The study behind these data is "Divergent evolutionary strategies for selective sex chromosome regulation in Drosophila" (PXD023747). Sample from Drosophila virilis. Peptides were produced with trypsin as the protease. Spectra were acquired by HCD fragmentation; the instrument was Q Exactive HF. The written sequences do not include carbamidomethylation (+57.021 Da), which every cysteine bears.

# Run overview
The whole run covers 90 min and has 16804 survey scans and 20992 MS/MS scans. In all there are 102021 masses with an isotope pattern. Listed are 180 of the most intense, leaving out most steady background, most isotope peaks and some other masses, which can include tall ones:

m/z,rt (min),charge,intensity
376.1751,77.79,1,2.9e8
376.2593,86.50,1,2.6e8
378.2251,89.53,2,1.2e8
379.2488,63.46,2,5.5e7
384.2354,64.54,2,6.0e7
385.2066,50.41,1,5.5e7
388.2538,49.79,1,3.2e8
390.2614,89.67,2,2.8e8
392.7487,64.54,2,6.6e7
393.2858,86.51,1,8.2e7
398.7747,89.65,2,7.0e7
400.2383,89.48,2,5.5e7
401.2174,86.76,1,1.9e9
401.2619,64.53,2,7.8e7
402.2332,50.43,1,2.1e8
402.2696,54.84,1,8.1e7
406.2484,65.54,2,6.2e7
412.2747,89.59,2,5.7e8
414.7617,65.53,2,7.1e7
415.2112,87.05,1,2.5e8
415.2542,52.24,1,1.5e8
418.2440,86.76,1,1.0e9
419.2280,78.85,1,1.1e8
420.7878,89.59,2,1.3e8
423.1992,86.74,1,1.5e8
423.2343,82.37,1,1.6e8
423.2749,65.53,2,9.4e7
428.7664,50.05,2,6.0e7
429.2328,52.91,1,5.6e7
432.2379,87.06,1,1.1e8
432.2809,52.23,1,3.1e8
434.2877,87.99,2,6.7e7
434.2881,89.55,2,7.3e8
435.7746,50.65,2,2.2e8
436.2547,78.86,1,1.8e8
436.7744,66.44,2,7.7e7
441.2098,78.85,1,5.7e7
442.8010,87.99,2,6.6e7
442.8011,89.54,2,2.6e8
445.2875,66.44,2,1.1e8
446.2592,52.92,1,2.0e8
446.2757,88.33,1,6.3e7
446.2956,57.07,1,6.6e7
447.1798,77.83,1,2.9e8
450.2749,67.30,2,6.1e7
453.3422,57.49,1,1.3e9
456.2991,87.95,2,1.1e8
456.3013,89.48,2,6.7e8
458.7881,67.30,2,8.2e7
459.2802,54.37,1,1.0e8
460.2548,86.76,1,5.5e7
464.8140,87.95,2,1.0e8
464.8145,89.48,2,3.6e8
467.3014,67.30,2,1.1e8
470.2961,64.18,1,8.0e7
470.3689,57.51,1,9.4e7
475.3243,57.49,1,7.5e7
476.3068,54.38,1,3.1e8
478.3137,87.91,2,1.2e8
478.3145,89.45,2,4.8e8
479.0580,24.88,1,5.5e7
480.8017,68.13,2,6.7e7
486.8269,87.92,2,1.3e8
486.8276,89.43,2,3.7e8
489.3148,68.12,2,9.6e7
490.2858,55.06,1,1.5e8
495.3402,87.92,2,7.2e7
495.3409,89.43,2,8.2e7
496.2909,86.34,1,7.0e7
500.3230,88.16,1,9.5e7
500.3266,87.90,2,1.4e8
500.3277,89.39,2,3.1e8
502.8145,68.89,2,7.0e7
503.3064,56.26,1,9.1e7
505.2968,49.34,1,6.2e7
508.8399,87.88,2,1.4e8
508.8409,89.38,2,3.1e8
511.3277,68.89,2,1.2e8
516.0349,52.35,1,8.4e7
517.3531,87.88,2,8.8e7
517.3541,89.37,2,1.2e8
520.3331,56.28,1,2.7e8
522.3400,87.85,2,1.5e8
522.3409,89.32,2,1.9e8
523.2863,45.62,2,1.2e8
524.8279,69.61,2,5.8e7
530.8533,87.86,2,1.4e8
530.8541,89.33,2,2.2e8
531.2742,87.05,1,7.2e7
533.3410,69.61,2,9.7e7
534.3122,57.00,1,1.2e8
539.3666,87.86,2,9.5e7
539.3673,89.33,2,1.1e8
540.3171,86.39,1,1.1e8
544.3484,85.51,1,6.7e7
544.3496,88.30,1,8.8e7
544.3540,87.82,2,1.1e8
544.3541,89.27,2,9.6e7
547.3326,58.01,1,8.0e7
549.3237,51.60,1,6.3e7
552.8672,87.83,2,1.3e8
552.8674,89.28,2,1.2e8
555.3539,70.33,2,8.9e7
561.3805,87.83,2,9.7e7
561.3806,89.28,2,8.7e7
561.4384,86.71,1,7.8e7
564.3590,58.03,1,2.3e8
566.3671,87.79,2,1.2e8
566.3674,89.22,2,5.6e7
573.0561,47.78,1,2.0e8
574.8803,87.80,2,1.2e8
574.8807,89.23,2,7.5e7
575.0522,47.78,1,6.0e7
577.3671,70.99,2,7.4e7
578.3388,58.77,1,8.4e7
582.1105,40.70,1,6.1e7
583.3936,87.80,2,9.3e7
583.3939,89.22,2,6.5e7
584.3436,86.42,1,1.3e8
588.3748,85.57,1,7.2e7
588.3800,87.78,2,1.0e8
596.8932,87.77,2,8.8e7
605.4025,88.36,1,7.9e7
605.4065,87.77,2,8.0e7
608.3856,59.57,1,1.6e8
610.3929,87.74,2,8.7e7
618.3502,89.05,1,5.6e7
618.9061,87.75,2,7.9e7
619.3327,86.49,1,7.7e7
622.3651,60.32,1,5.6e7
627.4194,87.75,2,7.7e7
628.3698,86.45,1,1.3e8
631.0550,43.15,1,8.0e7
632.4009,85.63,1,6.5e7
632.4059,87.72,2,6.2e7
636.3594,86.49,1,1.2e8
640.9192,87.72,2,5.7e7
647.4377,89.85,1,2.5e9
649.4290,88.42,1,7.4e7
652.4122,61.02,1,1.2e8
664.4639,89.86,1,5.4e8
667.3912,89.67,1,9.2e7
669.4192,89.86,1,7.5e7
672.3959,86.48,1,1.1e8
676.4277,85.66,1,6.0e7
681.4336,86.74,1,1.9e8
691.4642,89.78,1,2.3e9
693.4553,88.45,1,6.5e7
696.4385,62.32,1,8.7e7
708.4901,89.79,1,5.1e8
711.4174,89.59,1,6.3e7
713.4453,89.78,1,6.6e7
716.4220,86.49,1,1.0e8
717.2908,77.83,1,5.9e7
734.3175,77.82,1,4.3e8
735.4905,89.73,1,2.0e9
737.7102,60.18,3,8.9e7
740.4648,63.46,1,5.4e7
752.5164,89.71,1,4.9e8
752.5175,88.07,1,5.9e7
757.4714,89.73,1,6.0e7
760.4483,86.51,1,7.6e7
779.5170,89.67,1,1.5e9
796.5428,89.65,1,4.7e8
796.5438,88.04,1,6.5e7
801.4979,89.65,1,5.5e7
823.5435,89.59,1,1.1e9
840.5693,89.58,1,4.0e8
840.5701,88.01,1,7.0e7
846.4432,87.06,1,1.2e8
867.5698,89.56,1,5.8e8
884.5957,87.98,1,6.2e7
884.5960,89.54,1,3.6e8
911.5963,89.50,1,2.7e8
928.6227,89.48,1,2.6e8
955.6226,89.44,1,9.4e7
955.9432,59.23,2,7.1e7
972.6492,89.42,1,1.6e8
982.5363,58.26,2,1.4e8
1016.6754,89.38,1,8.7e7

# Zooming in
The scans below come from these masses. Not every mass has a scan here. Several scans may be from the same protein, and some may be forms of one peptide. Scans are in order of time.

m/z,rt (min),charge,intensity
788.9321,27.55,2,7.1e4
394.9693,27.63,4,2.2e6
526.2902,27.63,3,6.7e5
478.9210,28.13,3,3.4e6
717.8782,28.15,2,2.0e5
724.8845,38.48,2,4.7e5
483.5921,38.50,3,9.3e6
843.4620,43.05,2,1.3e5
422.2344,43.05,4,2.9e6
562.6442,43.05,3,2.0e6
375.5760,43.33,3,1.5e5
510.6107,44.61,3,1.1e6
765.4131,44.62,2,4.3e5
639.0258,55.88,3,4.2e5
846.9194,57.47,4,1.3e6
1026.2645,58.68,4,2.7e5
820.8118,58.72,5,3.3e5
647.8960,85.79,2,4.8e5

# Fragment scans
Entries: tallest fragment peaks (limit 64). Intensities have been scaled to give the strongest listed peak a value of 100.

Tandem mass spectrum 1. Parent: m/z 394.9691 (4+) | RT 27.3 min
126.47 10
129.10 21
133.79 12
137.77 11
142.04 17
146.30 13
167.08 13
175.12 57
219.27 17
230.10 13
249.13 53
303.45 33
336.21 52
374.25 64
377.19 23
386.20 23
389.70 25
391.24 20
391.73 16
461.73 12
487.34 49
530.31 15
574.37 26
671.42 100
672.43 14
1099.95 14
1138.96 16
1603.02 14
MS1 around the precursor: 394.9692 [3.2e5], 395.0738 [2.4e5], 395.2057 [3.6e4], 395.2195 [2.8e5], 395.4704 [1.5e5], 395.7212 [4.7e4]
What each peak is:
- y1, 175.12
- b2-NH3, 249.13
- y6²⁺, 336.21
- y3, 374.25
- b3-NH3, 377.19
- b7²⁺, 389.70
- y7-H2O²⁺, 391.24
- y7-NH3²⁺, 391.73
- y4, 487.34
- y5, 574.37
- y6, 671.42
Peptide call: KHQPTADQPSLAKR
Certainty: 0.90
Not ruled out: nothing close

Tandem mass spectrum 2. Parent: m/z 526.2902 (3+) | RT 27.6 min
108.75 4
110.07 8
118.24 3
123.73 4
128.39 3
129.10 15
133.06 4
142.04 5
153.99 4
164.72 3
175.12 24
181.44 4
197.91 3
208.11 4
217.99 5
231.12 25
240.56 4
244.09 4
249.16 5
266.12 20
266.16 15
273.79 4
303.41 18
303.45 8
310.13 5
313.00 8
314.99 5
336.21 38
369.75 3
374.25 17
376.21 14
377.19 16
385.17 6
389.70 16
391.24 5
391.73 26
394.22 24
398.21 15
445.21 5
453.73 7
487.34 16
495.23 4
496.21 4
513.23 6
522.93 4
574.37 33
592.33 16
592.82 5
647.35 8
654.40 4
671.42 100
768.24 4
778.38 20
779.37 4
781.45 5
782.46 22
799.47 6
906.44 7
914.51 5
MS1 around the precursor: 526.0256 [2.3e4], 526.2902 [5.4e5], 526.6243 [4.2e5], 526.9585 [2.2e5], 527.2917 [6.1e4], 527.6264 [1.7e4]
Same neutral mass as scan 1, in a different charge state and at about the same time. Recurring here: scan 1's b7²⁺, y1, y3, y4, y5, y6 and y6²⁺.
What each peak is:
- Imm-H, 110.07
- y1, 175.12
- internal-DQ, 244.09
- internal-HQ, 266.12
- b2, 266.16
- y6²⁺, 336.21
- y3, 374.25
- b3-H2O, 376.21
- b3-NH3, 377.19
- internal-PTAD, 385.17
- b7²⁺, 389.70
- y7-H2O²⁺, 391.24
- y7-NH3²⁺, 391.73
- b3, 394.22
- b8-NH3²⁺, 445.21
- b8²⁺, 453.73
- y4, 487.34
- internal-PTADQ, 513.23
- y5, 574.37
- b5, 592.33
- y12-H2O²⁺, 647.35
- y6-NH3, 654.40
- y6, 671.42
- b7, 778.38
- y7-NH3, 782.46
- y7, 799.47
- b8, 906.44
- y8, 914.51
Peptide call: KHQPTADQPSLAKR
Certainty: 0.99
Not ruled out: nothing close

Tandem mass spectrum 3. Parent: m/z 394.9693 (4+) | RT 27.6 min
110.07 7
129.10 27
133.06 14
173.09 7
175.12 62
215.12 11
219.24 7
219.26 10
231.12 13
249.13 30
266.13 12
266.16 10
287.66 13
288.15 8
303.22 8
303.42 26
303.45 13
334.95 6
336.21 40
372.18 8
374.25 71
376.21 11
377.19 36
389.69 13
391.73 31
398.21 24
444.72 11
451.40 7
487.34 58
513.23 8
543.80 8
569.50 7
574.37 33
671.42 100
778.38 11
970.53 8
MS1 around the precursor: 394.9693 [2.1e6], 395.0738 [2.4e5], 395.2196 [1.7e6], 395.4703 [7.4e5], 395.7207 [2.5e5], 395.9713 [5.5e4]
Same neutral mass as scan 2, in a different charge state and at about the same time. The peaks in common include that scan's b7, b7²⁺, y1, y3, y4, y5, y6 and y6²⁺.
What each peak is:
- Imm-H, 110.07
- internal-TA, 173.09
- y1, 175.12
- b2-NH3, 249.13
- internal-HQ, 266.13
- b2, 266.16
- b5-H2O²⁺, 287.66
- b5-NH3²⁺, 288.15
- y2, 303.22
- y6²⁺, 336.21
- y3, 374.25
- b3-H2O, 376.21
- b3-NH3, 377.19
- b7²⁺, 389.69
- y7-NH3²⁺, 391.73
- b8-H2O²⁺, 444.72
- y4, 487.34
- internal-PTADQ, 513.23
- y10²⁺, 543.80
- y5, 574.37
- y6, 671.42
- b7, 778.38
Peptide call: KHQPTADQPSLAKR
Certainty: 0.99
Not ruled out: nothing close

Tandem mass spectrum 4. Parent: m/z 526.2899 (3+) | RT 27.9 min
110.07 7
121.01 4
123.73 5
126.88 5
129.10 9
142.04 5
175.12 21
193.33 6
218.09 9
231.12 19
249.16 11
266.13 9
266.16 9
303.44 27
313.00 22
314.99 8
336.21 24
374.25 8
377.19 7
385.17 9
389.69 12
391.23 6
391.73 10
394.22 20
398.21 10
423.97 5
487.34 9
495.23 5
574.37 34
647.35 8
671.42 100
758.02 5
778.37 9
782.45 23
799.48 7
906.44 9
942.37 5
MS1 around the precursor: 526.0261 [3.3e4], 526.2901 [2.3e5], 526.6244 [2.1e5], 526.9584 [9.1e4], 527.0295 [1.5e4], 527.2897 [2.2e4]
Same neutral mass as scan 3, at another charge and at about the same time. The peaks in common include that scan's b2, b7²⁺, y1, y3, y4, y5, y6 and y6²⁺.
What each peak is:
- Imm-H, 110.07
- y1, 175.12
- internal-HQ, 266.13
- b2, 266.16
- y6²⁺, 336.21
- y3, 374.25
- b3-NH3, 377.19
- internal-PTAD, 385.17
- b7²⁺, 389.69
- y7-H2O²⁺, 391.23
- y7-NH3²⁺, 391.73
- b3, 394.22
- y4, 487.34
- y5, 574.37
- y12-H2O²⁺, 647.35
- y6, 671.42
- y7-NH3, 782.45
- y7, 799.48
- b8, 906.44
Peptide call: KHQPTADQPSLAKR
Certainty: 0.99
Not ruled out: nothing close

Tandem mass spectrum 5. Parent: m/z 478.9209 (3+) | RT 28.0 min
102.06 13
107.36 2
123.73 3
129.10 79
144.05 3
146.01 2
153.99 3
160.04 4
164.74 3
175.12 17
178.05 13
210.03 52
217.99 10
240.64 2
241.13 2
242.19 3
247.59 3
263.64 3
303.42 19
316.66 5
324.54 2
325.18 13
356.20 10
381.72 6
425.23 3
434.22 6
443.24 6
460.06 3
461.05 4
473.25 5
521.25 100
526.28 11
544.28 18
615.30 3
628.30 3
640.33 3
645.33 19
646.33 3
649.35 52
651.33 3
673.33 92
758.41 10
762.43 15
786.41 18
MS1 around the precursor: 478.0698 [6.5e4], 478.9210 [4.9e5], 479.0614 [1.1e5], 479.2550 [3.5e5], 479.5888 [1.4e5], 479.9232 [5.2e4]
What each peak is:
- Imm-E, 102.06
- y1, 175.12
- internal-IK, 242.19
- b5-H2O²⁺, 263.64
- y5-NH3²⁺, 316.66
- y5²⁺, 325.18
- b3, 356.20
- y6²⁺, 381.72
- b4-H2O, 425.23
- y3, 434.22
- b4, 443.24
- p-NH3³⁺, 473.25
- y4, 521.25
- b5-H2O, 526.28
- b5, 544.28
- a6, 645.33
- y5, 649.35
- b6, 673.33
- a7, 758.41
- y6, 762.43
- b7, 786.41
Peptide call: RAQSTEIKSQMR
Certainty: 0.99
Not ruled out: nothing close

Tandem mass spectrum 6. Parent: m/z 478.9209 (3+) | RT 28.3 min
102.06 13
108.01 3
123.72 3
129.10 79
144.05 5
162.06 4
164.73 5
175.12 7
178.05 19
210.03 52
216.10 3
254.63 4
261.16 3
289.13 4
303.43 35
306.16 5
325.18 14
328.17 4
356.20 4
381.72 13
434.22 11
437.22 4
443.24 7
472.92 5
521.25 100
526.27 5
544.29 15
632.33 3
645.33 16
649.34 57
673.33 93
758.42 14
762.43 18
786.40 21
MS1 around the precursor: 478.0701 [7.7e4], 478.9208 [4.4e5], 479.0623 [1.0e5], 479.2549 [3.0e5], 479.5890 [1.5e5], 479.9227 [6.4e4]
The same precursor as scan 5 and at about the same time. The peaks in common include that scan's b7, y1, y3, y4, y5, y5²⁺, y6 and y6²⁺.
What each peak is:
- Imm-E, 102.06
- y1, 175.12
- internal-QS, 216.10
- y2-NH3, 289.13
- y2, 306.16
- y5²⁺, 325.18
- b3, 356.20
- y6²⁺, 381.72
- y3, 434.22
- b4, 443.24
- p-H2O³⁺, 472.92
- y4, 521.25
- b5-H2O, 526.27
- b5, 544.29
- y5-NH3, 632.33
- a6, 645.33
- y5, 649.34
- b6, 673.33
- a7, 758.42
- y6, 762.43
- b7, 786.40
Peptide call: RAQSTEIKSQMR
Certainty: 0.99
Not ruled out: nothing close

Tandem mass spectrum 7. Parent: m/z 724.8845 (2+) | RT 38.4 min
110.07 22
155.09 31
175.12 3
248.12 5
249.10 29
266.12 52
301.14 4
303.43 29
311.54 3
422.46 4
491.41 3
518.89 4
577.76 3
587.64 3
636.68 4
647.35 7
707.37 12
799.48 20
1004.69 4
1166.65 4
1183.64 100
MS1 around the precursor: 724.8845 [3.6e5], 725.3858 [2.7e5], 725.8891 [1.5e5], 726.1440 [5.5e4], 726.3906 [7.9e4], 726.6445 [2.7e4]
Against scan 4, this peptide measures about 128.09 Da lighter. The peaks in common include scan 4's y1 and y7. Moved by the same mass: that scan's b3 to 266.12 (b2 here).
What each peak is:
- Imm-H, 110.07
- y1, 175.12
- b2-H2O, 248.12
- b2-NH3, 249.10
- b2, 266.12
- y12-H2O²⁺, 647.35
- y7, 799.48
- y11, 1183.64
Peptide call: HQPTADQPSLAKR
Certainty: 0.90
Not ruled out: nothing close

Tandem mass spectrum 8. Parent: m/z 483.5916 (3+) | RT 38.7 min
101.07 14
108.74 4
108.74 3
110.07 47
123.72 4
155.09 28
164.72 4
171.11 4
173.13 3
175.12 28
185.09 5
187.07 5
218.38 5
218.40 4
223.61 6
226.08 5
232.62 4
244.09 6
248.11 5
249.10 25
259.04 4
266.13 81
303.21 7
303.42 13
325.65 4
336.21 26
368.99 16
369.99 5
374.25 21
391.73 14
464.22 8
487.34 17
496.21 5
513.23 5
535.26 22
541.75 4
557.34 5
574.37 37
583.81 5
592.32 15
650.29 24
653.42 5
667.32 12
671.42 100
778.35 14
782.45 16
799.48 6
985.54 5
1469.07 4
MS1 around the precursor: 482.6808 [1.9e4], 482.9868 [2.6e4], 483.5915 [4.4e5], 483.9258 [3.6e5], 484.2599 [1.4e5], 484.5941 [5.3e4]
The same neutral mass as scan 7, at another charge and at about the same time. Recurring here: that scan's b2, y1 and y7.
What each peak is:
- Imm-Q, 101.07
- Imm-H, 110.07
- y1, 175.12
- internal-PS, 185.09
- internal-AD, 187.07
- b4-H2O²⁺, 223.61
- b4²⁺, 232.62
- internal-DQ, 244.09
- b2-H2O, 248.11
- b2-NH3, 249.10
- b2, 266.13
- y2, 303.21
- b6²⁺, 325.65
- y6²⁺, 336.21
- y3, 374.25
- y7-NH3²⁺, 391.73
- b4, 464.22
- y4, 487.34
- internal-PTADQ, 513.23
- b5, 535.26
- y5-NH3, 557.34
- y5, 574.37
- y11-NH3²⁺, 583.81
- y11²⁺, 592.32
- b6, 650.29
- y6-H2O, 653.42
- y6, 671.42
- b7, 778.35
- y7-NH3, 782.45
- y7, 799.48
- y9, 985.54
Peptide call: HQPTADQPSLAKR
Certainty: 0.99
Not ruled out: nothing close

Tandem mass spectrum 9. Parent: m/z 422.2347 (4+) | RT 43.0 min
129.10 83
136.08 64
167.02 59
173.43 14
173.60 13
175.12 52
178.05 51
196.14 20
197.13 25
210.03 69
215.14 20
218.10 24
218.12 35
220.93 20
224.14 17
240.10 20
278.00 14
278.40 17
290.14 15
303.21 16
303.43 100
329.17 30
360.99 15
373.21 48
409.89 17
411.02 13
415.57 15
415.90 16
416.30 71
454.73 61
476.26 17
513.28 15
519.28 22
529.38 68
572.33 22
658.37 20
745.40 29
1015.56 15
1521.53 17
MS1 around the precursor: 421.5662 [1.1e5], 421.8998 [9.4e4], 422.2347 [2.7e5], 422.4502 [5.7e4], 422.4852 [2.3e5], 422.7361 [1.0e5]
What each peak is:
- y1, 175.12
- a2, 215.14
- y2, 303.21
- y3, 416.30
- y4, 529.38
- y9²⁺, 572.33
- y11²⁺, 658.37
- y8, 1015.56
Peptide call: IEQTAKENNELLKR
Certainty: 0.99
Not ruled out: nothing close

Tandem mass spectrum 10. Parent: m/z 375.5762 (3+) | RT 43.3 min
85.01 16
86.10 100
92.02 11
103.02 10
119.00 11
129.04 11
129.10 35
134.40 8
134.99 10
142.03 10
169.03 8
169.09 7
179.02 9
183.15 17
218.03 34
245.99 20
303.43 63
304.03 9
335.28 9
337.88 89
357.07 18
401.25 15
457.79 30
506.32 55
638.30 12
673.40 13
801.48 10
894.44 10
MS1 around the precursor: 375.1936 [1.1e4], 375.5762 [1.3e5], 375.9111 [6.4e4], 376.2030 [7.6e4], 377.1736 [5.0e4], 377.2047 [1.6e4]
What each peak is:
- Imm-L/I, 86.10
- a2, 183.15
- y8³⁺, 337.88
- y6²⁺, 401.25
- y7²⁺, 457.79
- y8²⁺, 506.32
- y5, 673.40
- y6, 801.48
Peptide call: LPLKEQLKR
Certainty: 0.85
Not ruled out: nothing close

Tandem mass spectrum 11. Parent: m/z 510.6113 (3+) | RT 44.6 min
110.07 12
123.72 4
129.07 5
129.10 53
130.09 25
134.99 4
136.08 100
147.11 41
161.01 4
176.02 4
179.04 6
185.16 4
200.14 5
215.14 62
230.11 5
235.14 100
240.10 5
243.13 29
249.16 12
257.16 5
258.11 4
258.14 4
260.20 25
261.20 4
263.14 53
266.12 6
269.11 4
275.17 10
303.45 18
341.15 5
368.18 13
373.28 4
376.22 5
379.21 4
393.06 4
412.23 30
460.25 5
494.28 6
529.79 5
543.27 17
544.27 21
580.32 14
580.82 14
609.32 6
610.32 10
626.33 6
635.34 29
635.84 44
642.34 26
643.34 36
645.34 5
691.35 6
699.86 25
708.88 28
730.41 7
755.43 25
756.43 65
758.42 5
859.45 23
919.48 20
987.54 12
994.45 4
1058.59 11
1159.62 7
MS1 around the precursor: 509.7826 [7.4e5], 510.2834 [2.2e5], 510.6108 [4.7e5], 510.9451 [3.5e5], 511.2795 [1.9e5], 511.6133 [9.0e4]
Compared with scan 9, this peptide measures about 156.10 Da lighter. Moved by the same mass, divided by the ion's charge: scan 9's y2 to 147.11 (y1 here), y3 to 260.20 (y2 here), y4 to 373.28 (y3 here), y8 to 859.45 (y7 here), y9²⁺ to 494.28 (y8²⁺ here).
What each peak is:
- y1-H2O, 129.10
- y1-NH3, 130.09
- y1, 147.11
- a2, 215.14
- b2, 243.13
- y2, 260.20
- y3, 373.28
- y8²⁺, 494.28
- y9²⁺, 529.79
- b5, 543.27
- y10²⁺, 580.32
- y10²⁺+i, 580.82
- y11-H2O²⁺, 635.34
- y11-NH3²⁺, 635.84
- y12-H2O²⁺, 699.86
- y12²⁺, 708.88
- y6, 730.41
- y7, 859.45
- y8, 987.54
- y9, 1058.59
- y10, 1159.62
Peptide call: IEQTAKENNELLK
Certainty: 0.99
Not ruled out: nothing close

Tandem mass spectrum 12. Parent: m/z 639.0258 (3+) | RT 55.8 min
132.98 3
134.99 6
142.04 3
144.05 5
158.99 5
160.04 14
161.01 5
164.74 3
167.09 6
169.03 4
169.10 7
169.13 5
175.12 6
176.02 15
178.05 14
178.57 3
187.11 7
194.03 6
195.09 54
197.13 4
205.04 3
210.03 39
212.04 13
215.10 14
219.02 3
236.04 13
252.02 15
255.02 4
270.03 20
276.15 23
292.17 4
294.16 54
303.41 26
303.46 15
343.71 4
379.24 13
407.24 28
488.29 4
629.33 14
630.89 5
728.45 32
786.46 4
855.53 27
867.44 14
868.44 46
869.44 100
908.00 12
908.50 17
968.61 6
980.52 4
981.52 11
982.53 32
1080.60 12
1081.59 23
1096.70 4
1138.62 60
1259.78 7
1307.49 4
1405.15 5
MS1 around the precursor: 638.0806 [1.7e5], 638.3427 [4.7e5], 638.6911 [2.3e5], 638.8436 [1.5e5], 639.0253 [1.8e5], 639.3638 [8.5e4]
What each peak is:
- a2, 187.11
- b2, 215.10
- y12²⁺, 728.45
- y7, 855.53
- y15²⁺, 908.00
- y15²⁺+i, 908.50
- y8, 968.61
Peptide call: VDEDPVYKLPLKEQLK selected as M+1
Certainty: 0.90
Not ruled out: nothing close

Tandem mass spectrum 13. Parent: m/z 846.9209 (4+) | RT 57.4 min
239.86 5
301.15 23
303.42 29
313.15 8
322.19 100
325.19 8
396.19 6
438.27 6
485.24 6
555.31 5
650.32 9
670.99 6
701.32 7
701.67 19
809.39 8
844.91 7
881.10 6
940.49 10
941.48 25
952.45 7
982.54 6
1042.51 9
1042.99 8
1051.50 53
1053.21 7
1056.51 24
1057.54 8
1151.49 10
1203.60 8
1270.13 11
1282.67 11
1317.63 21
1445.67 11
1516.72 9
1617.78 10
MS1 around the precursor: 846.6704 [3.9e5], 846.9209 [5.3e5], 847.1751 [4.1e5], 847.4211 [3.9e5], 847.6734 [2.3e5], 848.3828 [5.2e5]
What each peak is:
- b3, 301.15
- internal-PTN, 313.15
- y2, 322.19
- internal-PVQ, 325.19
- internal-PVQL, 438.27
- y5, 650.32
- y13²⁺, 809.39
- y14²⁺, 844.91
- y7, 941.48
- y16²⁺, 952.45
- y18-H2O²⁺, 1042.51
- y18-NH3²⁺, 1042.99
- y18²⁺, 1051.50
- y8, 1056.51
- y22²⁺, 1270.13
- b12, 1282.67
- y10, 1317.63
- y11, 1445.67
- y12, 1516.72
- y13, 1617.78
Peptide call: TQAQSSNKPVQLPTNTATAQNFDYKNVDFR selected as M+1
Certainty: 0.85
Not ruled out: nothing close

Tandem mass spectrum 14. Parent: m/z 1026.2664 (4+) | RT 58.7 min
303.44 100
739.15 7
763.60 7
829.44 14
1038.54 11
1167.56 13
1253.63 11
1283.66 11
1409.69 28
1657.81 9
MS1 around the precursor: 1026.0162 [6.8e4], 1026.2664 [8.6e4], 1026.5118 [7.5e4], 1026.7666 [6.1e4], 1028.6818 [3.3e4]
What each peak is:
- y14²⁺, 829.44
- y9, 1038.54
- y20²⁺, 1167.56
- y22²⁺, 1253.63
- y25²⁺, 1409.69
Peptide call: TQAQSSNKPVQLPTNTATAQNFDYKNVDFRQFQGGAK selected as M+2
Certainty: 0.40
Not ruled out: TQAQSSN(deam)KPVQLPTNTATAQNFDYKNVDFRQFQGGAK selected as M+1 (confidence 0.10)
The 1 Da shift has two readings: isotope or deamidation.

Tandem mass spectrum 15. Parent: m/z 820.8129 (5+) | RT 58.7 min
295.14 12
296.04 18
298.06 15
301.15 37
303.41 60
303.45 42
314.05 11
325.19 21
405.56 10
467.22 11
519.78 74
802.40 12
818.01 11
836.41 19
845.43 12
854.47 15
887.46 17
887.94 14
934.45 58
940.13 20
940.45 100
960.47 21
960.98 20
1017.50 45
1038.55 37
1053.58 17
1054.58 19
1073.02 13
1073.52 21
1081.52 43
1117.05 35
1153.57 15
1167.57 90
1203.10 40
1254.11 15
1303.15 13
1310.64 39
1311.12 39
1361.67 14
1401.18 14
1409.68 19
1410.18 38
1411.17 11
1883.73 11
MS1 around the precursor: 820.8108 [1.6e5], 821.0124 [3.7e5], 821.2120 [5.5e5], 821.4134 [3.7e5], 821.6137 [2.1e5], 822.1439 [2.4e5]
What each peak is:
- b3, 301.15
- internal-PVQ, 325.19
- y9²⁺, 519.78
- y21³⁺, 802.40
- b8, 845.43
- y25³⁺, 940.13
- y16²⁺, 960.47
- b19-H2O²⁺, 960.98
- y17²⁺, 1017.50
- y9, 1038.55
- y18-NH3²⁺, 1073.02
- y18-NH3²⁺+i, 1073.52
- y18²⁺, 1081.52
- y19²⁺, 1117.05
- y10, 1153.57
- y20²⁺, 1167.57
- y21²⁺, 1203.10
- y23²⁺, 1310.64
- y25-NH3²⁺, 1401.18
- y25²⁺, 1409.68
- y25²⁺+i, 1410.18
Peptide call: TQAQSSNKPVQLPTNTATAQNFDYKNVDFRQFQGGAK
Certainty: 0.90
Not ruled out: nothing close

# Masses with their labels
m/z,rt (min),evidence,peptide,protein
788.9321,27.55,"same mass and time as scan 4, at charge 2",KHQPTADQPSLAKR,Exosome complex component 10 homolog (B4M173)
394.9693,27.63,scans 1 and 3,KHQPTADQPSLAKR,Exosome complex component 10 homolog (B4M173)
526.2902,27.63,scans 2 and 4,KHQPTADQPSLAKR,Exosome complex component 10 homolog (B4M173)
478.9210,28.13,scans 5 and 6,RAQSTEIKSQMR,Exosome complex component 10 homolog (B4M173)
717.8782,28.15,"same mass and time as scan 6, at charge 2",RAQSTEIKSQMR,Exosome complex component 10 homolog (B4M173)
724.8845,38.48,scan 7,HQPTADQPSLAKR,Exosome complex component 10 homolog (B4M173)
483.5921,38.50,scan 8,HQPTADQPSLAKR,Exosome complex component 10 homolog (B4M173)
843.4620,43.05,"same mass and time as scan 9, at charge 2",IEQTAKENNELLKR,Exosome complex component 10 homolog (B4M173)
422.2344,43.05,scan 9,IEQTAKENNELLKR,Exosome complex component 10 homolog (B4M173)
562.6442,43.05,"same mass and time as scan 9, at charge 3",IEQTAKENNELLKR,Exosome complex component 10 homolog (B4M173)
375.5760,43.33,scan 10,LPLKEQLKR,Exosome complex component 10 homolog (B4M173)
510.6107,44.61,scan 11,IEQTAKENNELLK,Exosome complex component 10 homolog (B4M173)
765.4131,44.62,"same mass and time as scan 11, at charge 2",IEQTAKENNELLK,Exosome complex component 10 homolog (B4M173)
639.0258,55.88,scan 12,VDEDPVYKLPLKEQLK selected as M+1,Exosome complex component 10 homolog (B4M173)
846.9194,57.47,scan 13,TQAQSSNKPVQLPTNTATAQNFDYKNVDFR selected as M+1,Exosome complex component 10 homolog (B4M173)
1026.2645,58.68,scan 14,TQAQSSNKPVQLPTNTATAQNFDYKNVDFRQFQGGAK selected as M+2 (only a guess),"Exosome complex component 10 homolog (B4M173), if the peptide is right"
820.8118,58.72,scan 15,TQAQSSNKPVQLPTNTATAQNFDYKNVDFRQFQGGAK,Exosome complex component 10 homolog (B4M173)
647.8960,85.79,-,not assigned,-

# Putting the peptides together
- Scans 1, 2, 3, 4, 5, 6, 7, 8, 9, 10, 11, 12, 13 and 15: 9 peptides of Exosome complex component 10 homolog (Dvir\GJ23053, B4M173). These scans cover residues 688-701, 721-751 and 828-876 of its 904 residues. Scan 14 may belong here too.